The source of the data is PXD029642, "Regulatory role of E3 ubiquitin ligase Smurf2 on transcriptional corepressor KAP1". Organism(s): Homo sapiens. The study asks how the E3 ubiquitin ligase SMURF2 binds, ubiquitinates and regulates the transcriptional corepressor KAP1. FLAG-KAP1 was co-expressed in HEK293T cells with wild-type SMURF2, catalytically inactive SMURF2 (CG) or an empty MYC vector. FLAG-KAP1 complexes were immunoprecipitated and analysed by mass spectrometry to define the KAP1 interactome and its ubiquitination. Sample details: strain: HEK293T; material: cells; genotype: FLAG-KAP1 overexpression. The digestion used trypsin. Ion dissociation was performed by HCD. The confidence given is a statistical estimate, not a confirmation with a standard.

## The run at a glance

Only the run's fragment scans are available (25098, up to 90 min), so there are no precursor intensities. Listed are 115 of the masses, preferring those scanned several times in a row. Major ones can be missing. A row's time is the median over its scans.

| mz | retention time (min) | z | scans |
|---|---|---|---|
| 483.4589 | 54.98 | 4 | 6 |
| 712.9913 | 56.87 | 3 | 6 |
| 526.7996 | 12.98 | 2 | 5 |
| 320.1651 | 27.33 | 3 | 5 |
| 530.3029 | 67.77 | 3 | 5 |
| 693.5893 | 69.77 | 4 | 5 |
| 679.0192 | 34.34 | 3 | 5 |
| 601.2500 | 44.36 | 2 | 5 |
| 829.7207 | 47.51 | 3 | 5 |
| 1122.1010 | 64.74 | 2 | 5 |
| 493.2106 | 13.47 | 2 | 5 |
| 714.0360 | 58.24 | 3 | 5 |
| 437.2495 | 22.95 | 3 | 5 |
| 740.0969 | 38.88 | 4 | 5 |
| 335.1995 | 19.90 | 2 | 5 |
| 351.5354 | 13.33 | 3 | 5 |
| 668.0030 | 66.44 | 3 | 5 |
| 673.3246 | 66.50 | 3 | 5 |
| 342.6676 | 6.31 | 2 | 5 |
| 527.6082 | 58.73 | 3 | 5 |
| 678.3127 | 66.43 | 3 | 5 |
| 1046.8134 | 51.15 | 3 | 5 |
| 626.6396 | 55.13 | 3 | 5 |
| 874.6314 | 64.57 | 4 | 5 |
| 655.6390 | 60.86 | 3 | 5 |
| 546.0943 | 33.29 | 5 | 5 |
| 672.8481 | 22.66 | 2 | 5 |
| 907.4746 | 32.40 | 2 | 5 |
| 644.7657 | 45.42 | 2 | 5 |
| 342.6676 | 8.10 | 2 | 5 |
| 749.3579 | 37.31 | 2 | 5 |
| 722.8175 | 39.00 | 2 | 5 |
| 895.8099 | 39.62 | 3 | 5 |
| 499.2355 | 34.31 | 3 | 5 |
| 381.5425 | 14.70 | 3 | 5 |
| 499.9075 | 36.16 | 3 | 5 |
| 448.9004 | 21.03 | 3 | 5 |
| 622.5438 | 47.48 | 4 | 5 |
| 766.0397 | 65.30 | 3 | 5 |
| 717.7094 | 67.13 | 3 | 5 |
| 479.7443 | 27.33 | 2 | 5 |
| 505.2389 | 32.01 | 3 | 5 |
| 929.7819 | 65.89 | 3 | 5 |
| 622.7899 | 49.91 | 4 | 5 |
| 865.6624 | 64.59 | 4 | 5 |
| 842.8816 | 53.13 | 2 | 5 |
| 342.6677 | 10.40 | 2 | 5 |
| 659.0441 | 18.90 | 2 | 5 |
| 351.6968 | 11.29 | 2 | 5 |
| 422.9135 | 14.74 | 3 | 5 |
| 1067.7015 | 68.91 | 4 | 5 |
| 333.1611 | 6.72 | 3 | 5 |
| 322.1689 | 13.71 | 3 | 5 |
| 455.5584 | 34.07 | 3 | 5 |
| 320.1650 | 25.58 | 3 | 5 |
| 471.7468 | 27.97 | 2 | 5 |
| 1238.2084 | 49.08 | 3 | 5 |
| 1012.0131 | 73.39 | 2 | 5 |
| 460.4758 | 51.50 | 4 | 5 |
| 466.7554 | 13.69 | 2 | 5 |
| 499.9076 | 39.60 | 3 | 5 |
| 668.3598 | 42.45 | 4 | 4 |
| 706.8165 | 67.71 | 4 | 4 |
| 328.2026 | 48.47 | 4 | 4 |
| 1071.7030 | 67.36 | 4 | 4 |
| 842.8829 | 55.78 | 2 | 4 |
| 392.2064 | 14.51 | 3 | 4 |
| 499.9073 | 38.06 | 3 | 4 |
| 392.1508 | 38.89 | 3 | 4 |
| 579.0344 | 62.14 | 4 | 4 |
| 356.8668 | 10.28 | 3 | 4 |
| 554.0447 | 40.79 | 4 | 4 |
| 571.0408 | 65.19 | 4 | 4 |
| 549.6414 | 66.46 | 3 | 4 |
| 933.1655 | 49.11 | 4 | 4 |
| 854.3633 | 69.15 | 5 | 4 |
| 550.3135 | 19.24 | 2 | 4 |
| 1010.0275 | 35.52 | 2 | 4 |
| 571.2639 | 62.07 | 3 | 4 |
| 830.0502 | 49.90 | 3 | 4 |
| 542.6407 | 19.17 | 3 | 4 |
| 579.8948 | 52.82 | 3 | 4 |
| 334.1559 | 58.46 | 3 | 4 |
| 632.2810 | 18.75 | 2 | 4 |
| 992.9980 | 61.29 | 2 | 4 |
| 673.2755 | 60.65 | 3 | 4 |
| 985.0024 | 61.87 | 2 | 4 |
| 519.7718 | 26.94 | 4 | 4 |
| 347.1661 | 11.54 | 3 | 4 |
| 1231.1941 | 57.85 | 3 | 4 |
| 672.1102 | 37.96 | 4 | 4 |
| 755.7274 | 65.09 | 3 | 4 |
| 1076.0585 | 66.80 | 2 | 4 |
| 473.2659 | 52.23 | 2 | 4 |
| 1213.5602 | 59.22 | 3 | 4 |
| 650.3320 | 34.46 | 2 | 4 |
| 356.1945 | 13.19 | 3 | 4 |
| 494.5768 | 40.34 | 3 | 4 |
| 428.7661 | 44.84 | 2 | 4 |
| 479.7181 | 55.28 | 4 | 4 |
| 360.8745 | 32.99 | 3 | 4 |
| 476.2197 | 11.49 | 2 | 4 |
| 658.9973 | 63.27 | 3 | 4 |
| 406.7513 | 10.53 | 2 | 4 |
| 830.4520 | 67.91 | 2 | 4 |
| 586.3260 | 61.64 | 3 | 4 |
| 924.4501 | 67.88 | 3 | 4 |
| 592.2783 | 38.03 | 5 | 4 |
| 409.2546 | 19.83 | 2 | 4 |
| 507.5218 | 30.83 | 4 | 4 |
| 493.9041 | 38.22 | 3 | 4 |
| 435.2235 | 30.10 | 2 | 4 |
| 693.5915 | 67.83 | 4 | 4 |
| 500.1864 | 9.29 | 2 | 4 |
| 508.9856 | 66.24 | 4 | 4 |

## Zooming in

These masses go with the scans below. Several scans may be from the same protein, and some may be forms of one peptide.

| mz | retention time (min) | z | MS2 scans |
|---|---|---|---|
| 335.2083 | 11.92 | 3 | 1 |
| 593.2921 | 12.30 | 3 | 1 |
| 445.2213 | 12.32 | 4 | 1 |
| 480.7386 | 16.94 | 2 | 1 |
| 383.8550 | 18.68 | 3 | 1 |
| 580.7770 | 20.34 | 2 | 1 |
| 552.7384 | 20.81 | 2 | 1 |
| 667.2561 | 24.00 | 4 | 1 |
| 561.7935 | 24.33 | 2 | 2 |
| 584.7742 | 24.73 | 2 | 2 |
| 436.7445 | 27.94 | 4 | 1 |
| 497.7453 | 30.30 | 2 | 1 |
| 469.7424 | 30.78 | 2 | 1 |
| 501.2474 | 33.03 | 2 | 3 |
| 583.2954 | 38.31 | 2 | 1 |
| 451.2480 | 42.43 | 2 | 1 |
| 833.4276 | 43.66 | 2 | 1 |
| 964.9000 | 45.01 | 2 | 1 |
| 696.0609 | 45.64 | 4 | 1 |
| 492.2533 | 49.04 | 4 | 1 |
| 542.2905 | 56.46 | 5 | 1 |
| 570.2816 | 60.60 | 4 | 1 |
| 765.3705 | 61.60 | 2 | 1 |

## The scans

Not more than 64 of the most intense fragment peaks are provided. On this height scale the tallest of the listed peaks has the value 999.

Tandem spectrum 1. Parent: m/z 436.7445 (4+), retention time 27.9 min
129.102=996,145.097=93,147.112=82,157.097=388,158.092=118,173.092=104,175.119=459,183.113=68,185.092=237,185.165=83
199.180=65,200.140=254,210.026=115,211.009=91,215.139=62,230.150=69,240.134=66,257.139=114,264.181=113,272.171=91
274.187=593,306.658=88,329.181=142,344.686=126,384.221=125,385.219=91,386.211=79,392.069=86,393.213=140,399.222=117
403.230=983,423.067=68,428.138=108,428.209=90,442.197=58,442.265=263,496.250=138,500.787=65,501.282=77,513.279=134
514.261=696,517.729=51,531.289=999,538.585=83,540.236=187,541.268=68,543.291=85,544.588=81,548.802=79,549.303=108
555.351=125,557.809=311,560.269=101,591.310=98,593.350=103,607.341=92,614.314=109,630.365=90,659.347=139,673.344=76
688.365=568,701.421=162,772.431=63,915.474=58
Call: AKEILTKESNVQEVR
Est. probability: 99%
Source protein: Serine/threonine-protein phosphatase 2A catalytic subunit alpha isoform (PPP2CA, P67775) (or a close relative)
Annotated peaks: {"y1-NH3": 158.092, "y1": 175.119, "b2-NH3": 183.113, "b2": 200.140, "LT internal": 215.139, "TK internal": 230.150, "y2": 274.187, "b3": 329.181, "y3-H2O": 385.219, "y3": 403.230, "b4": 442.265, "b9++": 500.787, "y4-H2O": 513.279, "y4-NH3": 514.261, "y4": 531.289, "b10-H2O++": 548.802, "b10-H2O++ isotope": 549.303, "b5": 555.351, "b10++": 557.809, "b11++": 607.341}

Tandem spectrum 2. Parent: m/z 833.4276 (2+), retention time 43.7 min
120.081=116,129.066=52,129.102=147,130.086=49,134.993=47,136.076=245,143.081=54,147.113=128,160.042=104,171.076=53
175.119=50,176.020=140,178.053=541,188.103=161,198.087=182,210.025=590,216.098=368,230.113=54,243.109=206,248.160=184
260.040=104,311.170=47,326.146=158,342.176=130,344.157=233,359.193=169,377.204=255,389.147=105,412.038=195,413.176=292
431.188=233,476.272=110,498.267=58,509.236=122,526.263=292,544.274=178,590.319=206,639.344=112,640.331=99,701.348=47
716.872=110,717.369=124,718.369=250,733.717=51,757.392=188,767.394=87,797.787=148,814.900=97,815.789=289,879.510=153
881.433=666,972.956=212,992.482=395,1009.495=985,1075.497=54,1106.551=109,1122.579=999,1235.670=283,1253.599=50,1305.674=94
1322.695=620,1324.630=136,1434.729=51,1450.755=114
Call: NTQSLIQYQNVETK
Est. probability: 99%
Source protein: Zinc finger protein 300 (ZNF300, Q96RE9)
Annotated peaks: {"y1-H2O": 129.102, "y1-NH3": 130.086, "imm Y": 136.076, "y1": 147.113, "a2": 188.103, "b2-H2O": 198.087, "b2": 216.098, "TQ internal": 230.113, "QN internal": 243.109, "y2": 248.160, "b3-H2O": 326.146, "QNV internal": 342.176, "b3": 344.157, "y3-H2O": 359.193, "y3": 377.204, "b4-H2O": 413.176, "b4": 431.188, "y4": 476.272, "b5-H2O": 526.263, "b5": 544.274, "y5": 590.319, "b6-H2O": 639.344, "b6-NH3": 640.331, "y6-NH3": 701.348, "y12-H2O++": 716.872, "y12-NH3++": 717.369, "y6": 718.369, "y7": 881.433, "y8": 1009.495, "y9": 1122.579, "y10": 1235.670, "y11-NH3": 1305.674, "y11": 1322.695, "y12": 1450.755}

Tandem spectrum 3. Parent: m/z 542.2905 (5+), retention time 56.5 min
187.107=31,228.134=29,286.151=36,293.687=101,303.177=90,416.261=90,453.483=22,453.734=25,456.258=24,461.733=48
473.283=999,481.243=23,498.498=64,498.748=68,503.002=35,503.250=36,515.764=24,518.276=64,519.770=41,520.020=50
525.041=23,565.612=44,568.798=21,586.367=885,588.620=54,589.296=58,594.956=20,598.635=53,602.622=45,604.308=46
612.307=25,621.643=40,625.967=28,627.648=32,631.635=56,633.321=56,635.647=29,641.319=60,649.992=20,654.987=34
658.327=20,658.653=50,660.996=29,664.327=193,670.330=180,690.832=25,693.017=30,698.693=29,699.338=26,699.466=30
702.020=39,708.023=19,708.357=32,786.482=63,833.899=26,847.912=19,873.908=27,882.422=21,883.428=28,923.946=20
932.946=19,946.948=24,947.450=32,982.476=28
Call: HWASSPLHIM[Oxidation]DFQKWKLIGLQR
Est. probability: 30%
Source protein: Guanine nucleotide exchange protein SMCR8 (SMCR8, Q8TEV9), if the peptide is right
Annotated peaks: {"y2-NH3": 286.151, "y5++": 293.687, "y2": 303.177, "y3": 416.261, "y4-NH3": 456.258, "y4": 473.283, "b14+++": 565.612, "y5": 586.367, "b16+++": 670.330, "b17+++": 708.023, "b17+++ isotope": 708.357, "b14++": 847.912}

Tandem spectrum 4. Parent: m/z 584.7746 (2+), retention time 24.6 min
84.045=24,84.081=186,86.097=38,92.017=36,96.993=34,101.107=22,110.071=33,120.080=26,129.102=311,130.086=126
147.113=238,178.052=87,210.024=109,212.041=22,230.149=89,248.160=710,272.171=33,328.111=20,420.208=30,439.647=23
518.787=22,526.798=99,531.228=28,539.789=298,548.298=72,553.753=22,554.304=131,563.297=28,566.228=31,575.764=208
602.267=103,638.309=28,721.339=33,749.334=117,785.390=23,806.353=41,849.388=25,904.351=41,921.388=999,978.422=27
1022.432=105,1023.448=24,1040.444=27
Call: RMNEAFGDTK
Est. probability: 99%
Source protein: Transcription intermediary factor 1-beta (TRIM28, Q13263)
Annotated peaks: {"imm E-H2O": 84.045, "imm K-NH3": 84.081, "imm K": 101.107, "imm F": 120.080, "y1-H2O": 129.102, "y1-NH3": 130.086, "y1": 147.113, "y2-H2O": 230.149, "y2": 248.160, "y4": 420.208, "b4": 531.228, "parent-H2O++": 575.764, "b5": 602.267, "y6": 638.309, "a6": 721.339, "b6": 749.334, "b7": 806.353, "b8-NH3": 904.351, "b8": 921.388, "b9": 1022.432}

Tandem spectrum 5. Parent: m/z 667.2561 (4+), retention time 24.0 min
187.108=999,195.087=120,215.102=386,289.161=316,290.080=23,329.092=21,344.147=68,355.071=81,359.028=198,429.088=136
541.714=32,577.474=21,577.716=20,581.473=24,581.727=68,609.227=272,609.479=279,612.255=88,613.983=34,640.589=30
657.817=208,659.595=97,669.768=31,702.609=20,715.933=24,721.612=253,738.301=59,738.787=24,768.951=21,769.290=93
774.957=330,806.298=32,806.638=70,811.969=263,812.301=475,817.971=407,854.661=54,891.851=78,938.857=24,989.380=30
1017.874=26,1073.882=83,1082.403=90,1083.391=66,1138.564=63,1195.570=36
Call: DVEC[Carbamidomethyl]GEGHFC[Carbamidomethyl]HDNQTC[Carbamidomethyl]C[Carbamidomethyl]RDNR
Est. probability: 98%
Source protein: Progranulin (GRN, P28799)
Annotated peaks: {"a2": 187.108, "GH internal": 195.087, "b2": 215.102, "y2": 289.161, "EC[Carbamidomethyl] internal": 290.080, "b3": 344.147, "y18++++": 581.473, "y9++": 612.255, "y14+++": 640.589, "y15+++": 659.595, "y10++": 669.768, "y16+++": 702.609, "y17+++": 721.612, "y11++": 738.301, "y18+++": 774.957, "y19+++": 817.971, "y13++": 891.851}

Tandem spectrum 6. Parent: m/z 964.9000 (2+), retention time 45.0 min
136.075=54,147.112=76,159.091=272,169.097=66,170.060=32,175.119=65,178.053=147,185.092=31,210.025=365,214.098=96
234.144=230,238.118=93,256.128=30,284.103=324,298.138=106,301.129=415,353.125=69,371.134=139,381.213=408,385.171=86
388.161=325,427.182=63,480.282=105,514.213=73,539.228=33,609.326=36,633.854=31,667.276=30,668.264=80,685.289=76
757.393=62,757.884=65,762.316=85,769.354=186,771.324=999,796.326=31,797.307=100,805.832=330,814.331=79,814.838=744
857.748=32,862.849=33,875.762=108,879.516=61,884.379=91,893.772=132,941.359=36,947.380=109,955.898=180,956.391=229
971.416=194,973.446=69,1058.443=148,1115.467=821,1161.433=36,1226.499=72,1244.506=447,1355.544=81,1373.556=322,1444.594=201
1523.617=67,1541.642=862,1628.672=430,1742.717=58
Call: WNSPAEEGSSDC[Carbamidomethyl]EVFSK
Est. probability: 99%
Source protein: Heat shock 70 kDa protein 4 (HSPA4, P34932)
Annotated peaks: {"y1": 147.112, "imm W": 159.091, "PA internal": 169.097, "SP internal": 185.092, "y2": 234.144, "SPA-H2O internal": 238.118, "SPA internal": 256.128, "b2-NH3": 284.103, "PAE internal": 298.138, "b2": 301.129, "b3-NH3": 371.134, "y3": 381.213, "SPAE internal": 385.171, "b3": 388.161, "PAEE internal": 427.182, "y4": 480.282, "b5-NH3": 539.228, "y5": 609.326, "b6-H2O": 667.276, "b6-NH3": 668.264, "b6": 685.289, "y14-H2O++": 762.316, "y6": 769.354, "y14++": 771.324, "b7-H2O": 796.326, "b7-NH3": 797.307, "y15-H2O++": 805.832, "b7": 814.331, "y15++": 814.838, "y16-H2O++": 862.849, "y7": 884.379, "b9-NH3": 941.359, "parent-H2O++": 955.898, "parent-NH3++": 956.391, "y8": 971.416, "y9": 1058.443, "y10": 1115.467, "y11-H2O": 1226.499, "y11": 1244.506, "y12-H2O": 1355.544, "y12": 1373.556, "y13": 1444.594, "y14-H2O": 1523.617, "y14": 1541.642, "y15": 1628.672, "y16": 1742.717}

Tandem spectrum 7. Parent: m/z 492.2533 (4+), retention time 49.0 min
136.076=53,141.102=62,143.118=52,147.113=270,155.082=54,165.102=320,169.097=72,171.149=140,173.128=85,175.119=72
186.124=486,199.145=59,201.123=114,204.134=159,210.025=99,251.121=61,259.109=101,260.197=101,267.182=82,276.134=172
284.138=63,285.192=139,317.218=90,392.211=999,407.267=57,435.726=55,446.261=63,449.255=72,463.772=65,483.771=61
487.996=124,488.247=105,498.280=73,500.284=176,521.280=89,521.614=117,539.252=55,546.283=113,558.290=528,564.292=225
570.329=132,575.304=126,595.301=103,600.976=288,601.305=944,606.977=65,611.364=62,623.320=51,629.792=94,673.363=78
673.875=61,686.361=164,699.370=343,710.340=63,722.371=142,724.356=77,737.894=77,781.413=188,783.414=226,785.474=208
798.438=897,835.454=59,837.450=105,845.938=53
Call: FQESEERPKLFEELGK
Est. probability: 99%
Source protein: Heat shock 70 kDa protein 4 (HSPA4, P34932)
Annotated peaks: {"y1": 147.113, "y2-H2O": 186.124, "y2": 204.134, "b2-NH3": 259.109, "b2": 276.134, "y3": 317.218, "y4": 446.261, "y11+++": 449.255, "parent-NH3++++": 487.996, "parent-NH3++++ isotope": 488.247, "y13+++": 521.280, "y13+++ isotope": 521.614, "y14+++": 564.292, "y5": 575.304, "y15+++": 606.977, "y6": 722.371, "y12++": 737.894, "y13++": 781.413, "y7": 835.454, "y14++": 845.938}

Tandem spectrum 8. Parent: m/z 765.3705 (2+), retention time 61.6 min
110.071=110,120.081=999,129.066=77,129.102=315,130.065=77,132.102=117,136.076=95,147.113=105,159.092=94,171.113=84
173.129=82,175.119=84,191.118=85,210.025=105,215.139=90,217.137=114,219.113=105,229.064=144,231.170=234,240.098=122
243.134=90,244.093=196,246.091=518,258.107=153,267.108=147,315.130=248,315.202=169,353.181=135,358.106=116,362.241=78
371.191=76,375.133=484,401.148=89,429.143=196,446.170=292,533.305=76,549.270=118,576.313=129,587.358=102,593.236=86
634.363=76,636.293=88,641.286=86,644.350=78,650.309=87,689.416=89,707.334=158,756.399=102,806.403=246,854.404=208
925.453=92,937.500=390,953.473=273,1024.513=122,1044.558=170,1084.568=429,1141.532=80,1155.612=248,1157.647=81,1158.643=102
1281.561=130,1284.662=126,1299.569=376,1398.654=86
Call: MNEAFGDTKFSAVL
Est. probability: 90%
Source protein: Transcription intermediary factor 1-beta (TRIM28, Q13263)
Annotated peaks: {"imm F": 120.081, "y1": 132.102, "AV internal": 171.113, "AF-CO internal": 191.118, "AF internal": 219.113, "b2-NH3": 229.064, "y2": 231.170, "NE internal": 244.093, "b2": 246.091, "NEA internal": 315.130, "b3-NH3": 358.106, "b3": 375.133, "b4-NH3": 429.143, "b4": 446.170, "b5": 593.236, "b12-H2O++": 641.286, "y9": 937.500, "y10": 1084.568, "y11": 1155.612, "b12-H2O": 1281.561, "b12": 1299.569}

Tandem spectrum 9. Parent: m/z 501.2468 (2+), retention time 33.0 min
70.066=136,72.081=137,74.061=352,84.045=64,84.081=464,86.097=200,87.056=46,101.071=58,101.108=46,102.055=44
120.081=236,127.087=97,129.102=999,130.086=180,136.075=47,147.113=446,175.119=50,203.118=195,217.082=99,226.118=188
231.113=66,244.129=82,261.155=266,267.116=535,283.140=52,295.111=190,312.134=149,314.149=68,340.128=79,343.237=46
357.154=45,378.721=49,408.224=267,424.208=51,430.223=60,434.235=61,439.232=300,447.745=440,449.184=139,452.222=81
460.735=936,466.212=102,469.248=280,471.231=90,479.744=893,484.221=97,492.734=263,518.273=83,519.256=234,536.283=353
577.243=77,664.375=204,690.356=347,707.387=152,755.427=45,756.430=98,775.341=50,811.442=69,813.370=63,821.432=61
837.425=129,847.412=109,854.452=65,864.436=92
Call: none found

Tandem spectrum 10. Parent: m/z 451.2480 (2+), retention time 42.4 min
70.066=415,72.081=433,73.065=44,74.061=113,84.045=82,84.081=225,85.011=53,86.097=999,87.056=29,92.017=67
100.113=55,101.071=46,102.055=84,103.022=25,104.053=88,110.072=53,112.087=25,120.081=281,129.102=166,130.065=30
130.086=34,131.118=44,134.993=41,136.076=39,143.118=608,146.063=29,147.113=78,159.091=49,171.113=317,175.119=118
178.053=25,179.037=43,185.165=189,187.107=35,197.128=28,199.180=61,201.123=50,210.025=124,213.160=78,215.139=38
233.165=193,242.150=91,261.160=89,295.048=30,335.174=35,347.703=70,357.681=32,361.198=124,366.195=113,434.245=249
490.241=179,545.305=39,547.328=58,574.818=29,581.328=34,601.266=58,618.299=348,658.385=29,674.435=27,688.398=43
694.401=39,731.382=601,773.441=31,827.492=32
Call: AVLQEWR
Est. probability: 95%
Source protein: Isoform 2 of Zinc finger protein 778 (ZNF778, Q96MU6-2)
Annotated peaks: {"imm V": 72.081, "imm E-H2O": 84.045, "imm L/I": 86.097, "imm Q": 101.071, "imm E": 102.055, "imm R-NH3": 112.087, "a2": 143.118, "imm W": 159.091, "b2": 171.113, "y1": 175.119, "VL-CO internal": 185.165, "VL internal": 213.160, "LQ internal": 242.150, "y5-NH3++": 357.681, "y2": 361.198, "y5++": 366.195, "y3": 490.241, "y4-NH3": 601.266, "y4": 618.299, "y5": 731.382}

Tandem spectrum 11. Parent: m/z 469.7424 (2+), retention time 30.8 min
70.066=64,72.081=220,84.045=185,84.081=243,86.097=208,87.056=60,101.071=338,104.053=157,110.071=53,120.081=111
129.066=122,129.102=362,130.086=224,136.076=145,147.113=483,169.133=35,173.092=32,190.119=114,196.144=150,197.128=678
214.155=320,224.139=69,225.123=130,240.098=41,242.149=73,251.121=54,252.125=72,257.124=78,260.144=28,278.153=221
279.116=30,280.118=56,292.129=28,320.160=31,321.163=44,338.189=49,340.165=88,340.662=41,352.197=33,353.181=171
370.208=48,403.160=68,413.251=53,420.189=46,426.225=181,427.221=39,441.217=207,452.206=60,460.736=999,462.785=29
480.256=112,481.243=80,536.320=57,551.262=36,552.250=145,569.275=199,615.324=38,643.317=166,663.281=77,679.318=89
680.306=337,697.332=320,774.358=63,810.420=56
Call: QIQQYMK
Est. probability: 99%
Source protein: Heat shock 70 kDa protein 4 (HSPA4, P34932)
Annotated peaks: {"imm Q-NH3": 84.045, "imm K-NH3": 84.081, "imm L/I": 86.097, "a1": 101.071, "imm M": 104.053, "y1-H2O": 129.102, "y1-NH3": 130.086, "imm Y": 136.076, "y1": 147.113, "a2": 214.155, "b2-H2O": 224.139, "b2-NH3": 225.123, "b2": 242.149, "QQ internal": 257.124, "y2-H2O": 260.144, "y2": 278.153, "QY internal": 292.129, "b3-H2O": 352.197, "b3-NH3": 353.181, "b3": 370.208, "QQY internal": 420.189, "y3": 441.217, "parent-H2O++": 460.736, "b4-H2O": 480.256, "b4-NH3": 481.243, "y4-H2O": 551.262, "y4-NH3": 552.250, "y4": 569.275, "b5-H2O": 643.317, "y5-NH3": 680.306, "y5": 697.332, "b6-H2O": 774.358, "y6": 810.420}

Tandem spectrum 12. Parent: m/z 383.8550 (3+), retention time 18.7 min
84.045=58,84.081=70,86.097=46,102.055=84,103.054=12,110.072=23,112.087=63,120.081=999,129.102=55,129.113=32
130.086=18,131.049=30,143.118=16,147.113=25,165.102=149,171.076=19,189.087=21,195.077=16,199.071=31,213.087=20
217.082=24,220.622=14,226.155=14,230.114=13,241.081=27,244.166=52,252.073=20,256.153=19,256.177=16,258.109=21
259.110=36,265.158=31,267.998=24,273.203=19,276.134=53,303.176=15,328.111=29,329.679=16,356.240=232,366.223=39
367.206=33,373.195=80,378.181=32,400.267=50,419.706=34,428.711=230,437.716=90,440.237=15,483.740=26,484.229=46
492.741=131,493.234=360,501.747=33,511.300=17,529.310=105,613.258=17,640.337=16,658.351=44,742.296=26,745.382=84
Compared with scan 7, the neutral mass is about 816.44 Da lighter. The peaks in common include scan 7's b2 and y1. Shifted by that mass, divided by the ion's charge: that scan's y12++ to 329.679 (y5++ here), y13++ to 373.195 (y6++ here), y14++ to 437.716 (y7++ here).
Call: FQESEERPK
Est. probability: 99%
Source protein: Heat shock 70 kDa protein 4 (HSPA4, P34932)
Annotated peaks: {"imm E-H2O": 84.045, "imm K-NH3": 84.081, "imm E": 102.055, "imm R-NH3": 112.087, "imm F": 120.081, "y1-H2O": 129.102, "imm R": 129.113, "y1-NH3": 130.086, "y1": 147.113, "ES-CO internal": 189.087, "ES-H2O internal": 199.071, "ES internal": 217.082, "y2-H2O": 226.155, "QE-CO internal": 230.114, "y2": 244.166, "y4-H2O++": 256.153, "QE internal": 258.109, "b2-NH3": 259.110, "y4++": 265.158, "b2": 276.134, "y5++": 329.679, "y6++": 373.195, "parent-NH3+++": 378.181, "y3": 400.267, "y7-H2O++": 428.711, "y7++": 437.716, "y8-H2O++": 492.741, "y8-NH3++": 493.234, "y8++": 501.747, "y4-H2O": 511.300, "y4": 529.310, "y5-H2O": 640.337, "y5": 658.351, "y6": 745.382}

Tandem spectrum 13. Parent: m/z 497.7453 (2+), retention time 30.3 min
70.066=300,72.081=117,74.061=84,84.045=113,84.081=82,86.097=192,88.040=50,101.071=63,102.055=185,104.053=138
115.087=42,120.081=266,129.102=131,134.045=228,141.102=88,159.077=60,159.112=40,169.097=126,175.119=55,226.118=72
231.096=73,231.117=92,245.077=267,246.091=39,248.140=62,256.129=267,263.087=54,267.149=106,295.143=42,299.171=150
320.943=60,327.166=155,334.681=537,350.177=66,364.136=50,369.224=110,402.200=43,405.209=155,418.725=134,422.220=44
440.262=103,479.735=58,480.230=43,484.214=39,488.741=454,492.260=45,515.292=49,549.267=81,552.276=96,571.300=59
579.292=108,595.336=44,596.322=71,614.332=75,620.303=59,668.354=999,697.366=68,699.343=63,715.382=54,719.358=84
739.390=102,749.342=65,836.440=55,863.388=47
Call: QFNKLTED
Est. probability: 65%
Source protein: Transcription intermediary factor 1-beta (TRIM28, Q13263), if the peptide is right
Annotated peaks: {"imm T": 74.061, "imm E-H2O": 84.045, "imm K-NH3": 84.081, "imm L/I": 86.097, "imm D": 88.040, "a1": 101.071, "imm E": 102.055, "imm F": 120.081, "y1": 134.045, "y2-H2O": 245.077, "a2": 248.140, "y2": 263.087, "y3": 364.136, "b7-H2O++": 422.220, "parent-H2O++": 488.741, "b5-NH3": 614.332, "b6-NH3": 715.382, "y6": 719.358}

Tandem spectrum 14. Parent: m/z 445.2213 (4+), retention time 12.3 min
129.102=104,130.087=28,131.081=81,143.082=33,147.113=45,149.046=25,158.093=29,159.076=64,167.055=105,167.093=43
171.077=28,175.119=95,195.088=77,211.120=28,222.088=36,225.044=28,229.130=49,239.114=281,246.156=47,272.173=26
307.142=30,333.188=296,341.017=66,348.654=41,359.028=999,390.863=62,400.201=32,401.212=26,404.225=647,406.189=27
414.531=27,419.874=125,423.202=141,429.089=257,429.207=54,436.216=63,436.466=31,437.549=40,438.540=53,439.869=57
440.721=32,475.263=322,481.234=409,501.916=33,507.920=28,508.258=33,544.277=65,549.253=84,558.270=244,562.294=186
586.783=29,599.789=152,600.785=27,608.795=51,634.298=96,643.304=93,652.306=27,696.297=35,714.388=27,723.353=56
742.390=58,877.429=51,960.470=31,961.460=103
Call: THHRVESGGPGTSAASAR
Est. probability: 99%
Source protein: Multiple myeloma tumor-associated protein 2 (MMTAG2, Q9BU76)
Annotated peaks: {"GT-CO internal": 131.081, "AA internal": 143.082, "y1-NH3": 158.093, "GT internal": 159.076, "y1": 175.119, "b5+++": 211.120, "y2-NH3": 229.130, "b2": 239.114, "y2": 246.156, "y3": 333.188, "y4": 404.225, "y10-NH3++": 429.207, "parent-H2O++++": 440.721, "y5": 475.263, "b9++": 481.234, "b11++": 558.270, "y6": 562.294, "b12-H2O++": 599.789, "b12++": 608.795, "b13-H2O++": 643.304, "b13++": 652.306, "b15++": 723.353, "b9": 961.460}

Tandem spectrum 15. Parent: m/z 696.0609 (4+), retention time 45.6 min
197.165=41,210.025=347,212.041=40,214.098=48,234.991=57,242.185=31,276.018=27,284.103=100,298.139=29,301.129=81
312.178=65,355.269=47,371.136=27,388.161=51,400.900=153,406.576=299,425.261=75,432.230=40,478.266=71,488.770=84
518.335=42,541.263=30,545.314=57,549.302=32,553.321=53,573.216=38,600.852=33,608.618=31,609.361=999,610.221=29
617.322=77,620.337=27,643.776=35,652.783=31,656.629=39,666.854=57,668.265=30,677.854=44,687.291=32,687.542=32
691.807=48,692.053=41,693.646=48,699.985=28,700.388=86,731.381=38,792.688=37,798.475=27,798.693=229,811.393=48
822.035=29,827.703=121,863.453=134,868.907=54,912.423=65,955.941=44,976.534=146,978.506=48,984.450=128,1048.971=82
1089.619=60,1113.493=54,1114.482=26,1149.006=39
Call: WNSPAEEGSSDC[Carbamidomethyl]EVFSKNHAAPFSK
Est. probability: 99%
Source protein: Heat shock 70 kDa protein 4 (HSPA4, P34932)
Annotated peaks: {"b2-NH3": 284.103, "PAE internal": 298.139, "b2": 301.129, "b3-NH3": 371.136, "b3": 388.161, "y4": 478.266, "y14+++": 541.263, "y5": 549.302, "y16+++": 608.618, "y11++": 617.322, "y6": 620.337, "y18+++": 656.629, "y12++": 666.854, "b6-NH3": 668.265, "parent-NH3++++": 691.807, "parent-NH3++++ isotope": 692.053, "y13++": 731.381, "y22+++": 798.693, "y14++": 811.393, "y23+++": 827.703, "y15++": 868.907, "y16++": 912.423, "y17++": 955.941, "y18++": 984.450, "y19++": 1048.971, "y20++": 1113.493, "y21++": 1149.006}

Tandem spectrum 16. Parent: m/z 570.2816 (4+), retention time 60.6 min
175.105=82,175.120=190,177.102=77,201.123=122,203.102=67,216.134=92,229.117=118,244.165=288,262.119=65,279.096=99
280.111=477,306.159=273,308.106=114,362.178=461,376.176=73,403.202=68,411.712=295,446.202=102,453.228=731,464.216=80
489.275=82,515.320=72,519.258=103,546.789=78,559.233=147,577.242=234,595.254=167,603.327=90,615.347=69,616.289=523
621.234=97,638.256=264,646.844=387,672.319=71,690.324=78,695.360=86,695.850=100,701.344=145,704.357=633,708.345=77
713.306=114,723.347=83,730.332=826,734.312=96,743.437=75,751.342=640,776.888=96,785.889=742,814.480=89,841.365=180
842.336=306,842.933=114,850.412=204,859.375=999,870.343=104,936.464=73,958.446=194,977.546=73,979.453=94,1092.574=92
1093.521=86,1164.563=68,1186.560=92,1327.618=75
Call: TTGFGMIYDSLDYAKKNEPK
Est. probability: 99%
Source protein: Small ribosomal subunit protein eS24 (RPS24, P62847)
Annotated peaks: {"a2": 175.105, "b2": 203.102, "y2": 244.165, "GFG internal": 262.119, "b5-H2O": 446.202, "b5": 464.216, "y8++": 489.275, "y9++": 546.789, "b6-H2O": 577.242, "b6": 595.254, "y10++": 603.327, "y5": 615.347, "y11++": 646.844, "b7-H2O": 690.324, "y12-H2O++": 695.360, "y12-NH3++": 695.850, "y12++": 704.357, "b7": 708.345, "y6": 743.437, "y13-H2O++": 776.888, "y13++": 785.889, "y7": 814.480, "y16++": 936.464, "y8": 977.546, "y9": 1092.574, "b11": 1186.560}

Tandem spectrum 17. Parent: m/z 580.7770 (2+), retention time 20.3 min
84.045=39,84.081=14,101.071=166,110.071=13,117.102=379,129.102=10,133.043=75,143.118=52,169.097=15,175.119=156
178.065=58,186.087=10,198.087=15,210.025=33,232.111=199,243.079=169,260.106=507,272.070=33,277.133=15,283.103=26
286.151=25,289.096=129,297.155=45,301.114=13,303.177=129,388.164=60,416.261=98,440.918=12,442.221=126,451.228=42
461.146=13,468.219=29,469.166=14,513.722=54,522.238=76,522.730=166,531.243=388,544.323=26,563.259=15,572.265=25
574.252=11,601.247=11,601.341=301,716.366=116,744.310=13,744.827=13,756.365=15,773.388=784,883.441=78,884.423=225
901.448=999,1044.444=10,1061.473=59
Call: VC[Carbamidomethyl]QGDGQLQR
Est. probability: 99%
Source protein: Zinc finger protein 300 (ZNF300, Q96RE9)
Annotated peaks: {"imm Q-NH3": 84.045, "imm Q": 101.071, "imm C(cam)": 133.043, "y1": 175.119, "QG internal": 186.087, "a2": 232.111, "b2": 260.106, "y2-NH3": 286.151, "C[Carbamidomethyl]Q internal": 289.096, "QGD internal": 301.114, "y2": 303.177, "b3": 388.164, "y3": 416.261, "y8-H2O++": 442.221, "y8++": 451.228, "C[Carbamidomethyl]QGD internal": 461.146, "y9-H2O++": 522.238, "y9-NH3++": 522.730, "y9++": 531.243, "y4": 544.323, "parent-NH3++": 572.265, "y5": 601.341, "y6": 716.366, "y7-NH3": 756.365, "y7": 773.388, "y8-H2O": 883.441, "y8-NH3": 884.423, "y8": 901.448, "y9-NH3": 1044.444, "y9": 1061.473}

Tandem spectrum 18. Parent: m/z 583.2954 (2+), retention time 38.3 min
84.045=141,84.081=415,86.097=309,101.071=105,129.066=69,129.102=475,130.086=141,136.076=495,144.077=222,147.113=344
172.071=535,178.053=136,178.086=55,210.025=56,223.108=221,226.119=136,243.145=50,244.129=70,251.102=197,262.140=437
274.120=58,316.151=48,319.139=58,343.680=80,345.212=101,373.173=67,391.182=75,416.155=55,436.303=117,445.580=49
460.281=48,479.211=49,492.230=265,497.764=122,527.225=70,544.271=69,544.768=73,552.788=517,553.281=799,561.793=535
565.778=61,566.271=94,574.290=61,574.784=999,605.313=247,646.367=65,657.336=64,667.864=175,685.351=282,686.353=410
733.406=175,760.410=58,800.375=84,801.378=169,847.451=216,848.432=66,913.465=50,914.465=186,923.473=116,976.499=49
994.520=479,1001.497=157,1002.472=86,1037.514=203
Call: [Carbamyl]-QFNKLTEDK
Est. probability: 85%
Source protein: Transcription intermediary factor 1-beta (TRIM28, Q13263)
Annotated peaks: {"imm E-H2O": 84.045, "imm K-NH3": 84.081, "imm L/I": 86.097, "imm Q": 101.071, "y1-H2O": 129.102, "y1-NH3": 130.086, "a1": 144.077, "y1": 147.113, "b1": 172.071, "NK internal": 243.145, "y2-H2O": 244.129, "y2": 262.140, "b2": 319.139, "y3-H2O": 373.173, "y3": 391.182, "b3-NH3": 416.155, "y4": 492.230, "y8++": 497.764, "parent-H2O++": 574.290, "parent-NH3++": 574.784, "y5": 605.313, "b5-NH3": 657.336, "y6": 733.406, "y7": 847.451, "y8": 994.520}

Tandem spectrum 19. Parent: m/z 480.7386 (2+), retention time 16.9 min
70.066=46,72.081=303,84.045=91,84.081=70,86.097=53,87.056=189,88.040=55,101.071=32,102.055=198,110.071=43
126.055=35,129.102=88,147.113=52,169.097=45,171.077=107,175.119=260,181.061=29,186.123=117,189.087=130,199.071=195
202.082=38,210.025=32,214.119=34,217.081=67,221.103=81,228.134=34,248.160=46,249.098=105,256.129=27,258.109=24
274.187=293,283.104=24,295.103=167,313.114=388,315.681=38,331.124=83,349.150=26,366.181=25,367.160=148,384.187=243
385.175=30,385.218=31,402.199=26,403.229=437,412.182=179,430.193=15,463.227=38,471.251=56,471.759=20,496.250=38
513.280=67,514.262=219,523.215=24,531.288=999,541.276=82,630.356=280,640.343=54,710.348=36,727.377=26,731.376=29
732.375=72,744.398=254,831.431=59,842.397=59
Compared with scan 1, this peptide measures about 783.49 Da lighter. The peaks in common include scan 1's y1, y2, y3 and y4.
Call: ESNVQEVR
Est. probability: 99%
Source protein: Serine/threonine-protein phosphatase 2A catalytic subunit alpha isoform (PPP2CA, P67775) (or a close relative)
Annotated peaks: {"imm V": 72.081, "imm E-H2O": 84.045, "imm N": 87.056, "imm Q": 101.071, "a1": 102.055, "y1": 175.119, "NV-CO internal": 186.123, "a2": 189.087, "b2-H2O": 199.071, "SN internal": 202.082, "NV internal": 214.119, "b2": 217.081, "VQ internal": 228.134, "QE internal": 258.109, "y2": 274.187, "b3-H2O": 313.114, "y5++": 315.681, "b3": 331.124, "y3-H2O": 385.218, "a4": 402.199, "y3": 403.229, "b4-H2O": 412.182, "b4": 430.193, "y4-H2O": 513.280, "y4-NH3": 514.262, "y4": 531.288, "y5": 630.356, "y6-NH3": 727.377, "y6": 744.398, "y7": 831.431}

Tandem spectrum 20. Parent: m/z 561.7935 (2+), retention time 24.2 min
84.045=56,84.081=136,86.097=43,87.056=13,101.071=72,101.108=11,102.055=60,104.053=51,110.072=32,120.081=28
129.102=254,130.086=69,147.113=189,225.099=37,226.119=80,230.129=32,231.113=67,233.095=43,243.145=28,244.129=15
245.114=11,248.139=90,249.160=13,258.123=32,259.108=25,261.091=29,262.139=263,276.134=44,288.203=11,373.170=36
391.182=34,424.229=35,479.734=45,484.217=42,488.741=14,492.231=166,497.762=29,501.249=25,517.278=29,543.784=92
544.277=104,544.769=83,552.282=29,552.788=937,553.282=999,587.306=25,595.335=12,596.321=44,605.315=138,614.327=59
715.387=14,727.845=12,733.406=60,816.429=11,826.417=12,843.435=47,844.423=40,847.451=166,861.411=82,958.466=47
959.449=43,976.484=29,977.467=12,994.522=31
Relative to scan 18, this peptide measures about 43.00 Da lighter. Recurring here: that scan's y2, y3, y4, y5, y6, y7, y8 and y8++. Moved by the same mass: that scan's b2 to 276.134.
Call: QFNKLTEDK
Est. probability: 99%
Source protein: Transcription intermediary factor 1-beta (TRIM28, Q13263)
Annotated peaks: {"imm E-H2O": 84.045, "imm K-NH3": 84.081, "imm L/I": 86.097, "imm N": 87.056, "a1": 101.071, "imm K": 101.108, "imm E": 102.055, "imm F": 120.081, "y1-H2O": 129.102, "y1-NH3": 130.086, "y1": 147.113, "NK internal": 243.145, "y2-H2O": 244.129, "y2-NH3": 245.114, "a2": 248.139, "b2-H2O": 258.123, "b2-NH3": 259.108, "y2": 262.139, "b2": 276.134, "y3-H2O": 373.170, "y3": 391.182, "y7++": 424.229, "b8-H2O++": 479.734, "b8++": 488.741, "y4": 492.231, "y8++": 497.762, "b4-NH3": 501.249, "parent-H2O++": 552.788, "parent-NH3++": 553.282, "y5-H2O": 587.306, "y5": 605.315, "b5-NH3": 614.327, "y6": 733.406, "b7-H2O": 843.435, "b7-NH3": 844.423, "y7": 847.451, "b8-H2O": 958.466, "b8-NH3": 959.449, "y8": 994.522}

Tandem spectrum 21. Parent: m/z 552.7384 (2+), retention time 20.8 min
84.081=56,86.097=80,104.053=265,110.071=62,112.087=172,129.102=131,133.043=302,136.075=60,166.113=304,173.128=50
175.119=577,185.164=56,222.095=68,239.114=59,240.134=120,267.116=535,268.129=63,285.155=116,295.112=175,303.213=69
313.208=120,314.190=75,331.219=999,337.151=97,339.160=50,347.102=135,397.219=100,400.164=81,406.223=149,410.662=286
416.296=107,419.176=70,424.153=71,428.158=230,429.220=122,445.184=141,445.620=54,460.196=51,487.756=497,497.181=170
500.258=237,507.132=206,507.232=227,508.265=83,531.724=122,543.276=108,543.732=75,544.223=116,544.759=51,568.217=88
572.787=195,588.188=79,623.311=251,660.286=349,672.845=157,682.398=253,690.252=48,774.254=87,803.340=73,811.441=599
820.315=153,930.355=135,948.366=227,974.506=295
Call: [Gln->pyro-Glu]-QGVC[Carbamidomethyl]C[Carbamidomethyl]ADRR
Est. probability: 99%
Source protein: Progranulin (GRN, P28799)
Annotated peaks: {"imm R-NH3": 112.087, "imm C(cam)": 133.043, "y1": 175.119, "a3": 240.134, "b3": 268.129, "y2-H2O": 313.208, "y2-NH3": 314.190, "y2": 331.219, "y5++": 339.160, "C[Carbamidomethyl]AD internal": 347.102, "a4": 400.164, "y6-NH3++": 410.662, "y6++": 419.176, "b4": 428.158, "y3-NH3": 429.220, "y7-NH3++": 460.196, "y4-NH3": 500.258, "C[Carbamidomethyl]C[Carbamidomethyl]AD internal": 507.132, "parent-H2O++": 543.732, "parent-NH3++": 544.223, "b5": 588.188, "y5-NH3": 660.286, "b7": 774.254, "y6-NH3": 820.315, "b8": 930.355}

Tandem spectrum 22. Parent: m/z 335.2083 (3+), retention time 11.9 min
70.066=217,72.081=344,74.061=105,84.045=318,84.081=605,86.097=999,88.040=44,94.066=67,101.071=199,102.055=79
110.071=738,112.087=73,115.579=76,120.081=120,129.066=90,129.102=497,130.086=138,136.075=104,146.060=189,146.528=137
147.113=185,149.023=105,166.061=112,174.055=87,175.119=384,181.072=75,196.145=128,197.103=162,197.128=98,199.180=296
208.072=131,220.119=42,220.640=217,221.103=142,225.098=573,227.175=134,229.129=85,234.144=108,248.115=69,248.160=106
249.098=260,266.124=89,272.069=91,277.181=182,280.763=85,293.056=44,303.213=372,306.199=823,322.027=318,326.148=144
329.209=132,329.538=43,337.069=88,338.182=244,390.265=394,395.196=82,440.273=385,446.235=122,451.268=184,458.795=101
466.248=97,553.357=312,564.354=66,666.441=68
Call: SHLIIHKR
Est. probability: 90%
Source protein: Zinc finger protein 300 (ZNF300, Q96RE9)
Annotated peaks: {"imm K-NH3": 84.081, "imm L/I": 86.097, "imm H": 110.071, "imm R-NH3": 112.087, "y1": 175.119, "a2": 197.103, "LI-CO internal": 199.180, "y3++": 220.640, "b2": 225.098, "LI internal": 227.175, "y4++": 277.181, "y2": 303.213, "y7+++": 306.199, "parent-H2O+++": 329.209, "parent-NH3+++": 329.538, "b3": 338.182, "y6++": 390.265, "y3": 440.273, "b4": 451.268, "y7++": 458.795, "y4": 553.357, "b5": 564.354, "y5": 666.441}

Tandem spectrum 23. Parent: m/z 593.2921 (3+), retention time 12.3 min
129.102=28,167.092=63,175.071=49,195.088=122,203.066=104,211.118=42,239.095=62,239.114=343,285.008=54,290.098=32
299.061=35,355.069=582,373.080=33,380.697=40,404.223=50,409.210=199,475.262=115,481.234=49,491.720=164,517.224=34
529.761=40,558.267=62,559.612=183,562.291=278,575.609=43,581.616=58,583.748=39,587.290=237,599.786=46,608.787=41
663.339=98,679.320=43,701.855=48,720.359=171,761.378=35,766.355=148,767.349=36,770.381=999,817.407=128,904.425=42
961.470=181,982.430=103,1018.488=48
The same neutral mass as scan 14, at another charge and at about the same time. Shared peaks include that scan's b2, b9, b9++, b11++, b12++, y4, y5 and y6.
Call: THHRVESGGPGTSAASAR
Est. probability: 99%
Source protein: Multiple myeloma tumor-associated protein 2 (MMTAG2, Q9BU76)
Annotated peaks: {"a2": 211.118, "b2": 239.114, "b6++": 380.697, "y4": 404.223, "y9++": 409.210, "y5": 475.262, "b9++": 481.234, "b10++": 529.761, "b11++": 558.267, "y17+++": 559.612, "y6": 562.291, "parent-H2O+++": 587.290, "b12-H2O++": 599.786, "b12++": 608.787, "y7": 663.339, "b14-NH3++": 679.320, "y15++": 701.855, "y8": 720.359, "y16-H2O++": 761.378, "y16++": 770.381, "y9": 817.407, "b8": 904.425, "b9": 961.470, "y12": 1018.488}

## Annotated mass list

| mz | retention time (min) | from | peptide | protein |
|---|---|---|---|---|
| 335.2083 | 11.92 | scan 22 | SHLIIHKR | ZNF300 |
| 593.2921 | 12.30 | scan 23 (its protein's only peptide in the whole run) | THHRVESGGPGTSAASAR | MMTAG2 (rests on one peptide) |
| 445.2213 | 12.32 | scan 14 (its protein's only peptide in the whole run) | THHRVESGGPGTSAASAR | MMTAG2 (rests on one peptide) |
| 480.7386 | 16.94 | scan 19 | ESNVQEVR | PPP2CA (or a close relative) |
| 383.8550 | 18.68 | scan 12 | FQESEERPK | HSPA4 |
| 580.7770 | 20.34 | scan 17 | VC[Carbamidomethyl]QGDGQLQR | ZNF300 |
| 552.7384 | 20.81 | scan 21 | [Gln->pyro-Glu]-QGVC[Carbamidomethyl]C[Carbamidomethyl]ADRR | GRN |
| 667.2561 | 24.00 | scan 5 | DVEC[Carbamidomethyl]GEGHFC[Carbamidomethyl]HDNQTC[Carbamidomethyl]C[Carbamidomethyl]RDNR | GRN |
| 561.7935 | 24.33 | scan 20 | QFNKLTEDK | TRIM28 |
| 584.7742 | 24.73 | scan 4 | RMNEAFGDTK | TRIM28 |
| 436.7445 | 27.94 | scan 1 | AKEILTKESNVQEVR | PPP2CA (or a close relative) |
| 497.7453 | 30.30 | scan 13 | QFNKLTED (uncertain) | TRIM28, if the peptide is right |
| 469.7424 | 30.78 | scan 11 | QIQQYMK | HSPA4 |
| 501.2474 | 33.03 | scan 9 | unlabelled | - |
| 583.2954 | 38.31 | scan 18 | [Carbamyl]-QFNKLTEDK | TRIM28 |
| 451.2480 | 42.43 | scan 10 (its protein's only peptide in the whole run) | AVLQEWR | ZNF778 (rests on one peptide) |
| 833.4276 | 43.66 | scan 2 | NTQSLIQYQNVETK | ZNF300 |
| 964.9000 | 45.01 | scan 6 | WNSPAEEGSSDC[Carbamidomethyl]EVFSK | HSPA4 |
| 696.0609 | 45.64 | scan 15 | WNSPAEEGSSDC[Carbamidomethyl]EVFSKNHAAPFSK | HSPA4 |
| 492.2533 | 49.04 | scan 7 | FQESEERPKLFEELGK | HSPA4 |
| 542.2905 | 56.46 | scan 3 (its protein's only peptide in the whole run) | HWASSPLHIM[Oxidation]DFQKWKLIGLQR (only a guess) | SMCR8, if the peptide is right (rests on one peptide) |
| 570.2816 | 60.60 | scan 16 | TTGFGMIYDSLDYAKKNEPK | RPS24 |
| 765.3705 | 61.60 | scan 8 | MNEAFGDTKFSAVL | TRIM28 |

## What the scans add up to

- Scans 1 and 19: 2 peptides of Serine/threonine-protein phosphatase 2A catalytic subunit alpha isoform (PPP2CA, P67775). These scans cover residues 35-49 of its 309 residues. Each could also come from a close relative.
- Scans 2, 17 and 22: 3 peptides of Zinc finger protein 300 (ZNF300, Q96RE9). These scans cover residues 127-136, 252-265 and 422-429 of its 604 residues.
- Scans 4, 8, 18 and 20: 3 peptides of Transcription intermediary factor 1-beta (TRIM28, Q13263). These scans cover residues 771-779 and 795-809 of its 835 residues. Scan 13 may belong here too.
- Scans 5 and 21: 2 peptides of Progranulin (GRN, P28799). These scans cover residues 518-538 and 548-556 of its 593 residues.
- Scans 6, 7, 11, 12 and 15: 5 peptides of Heat shock 70 kDa protein 4 (HSPA4, P34932). These scans cover residues 406-430 and 689-711 of its 840 residues.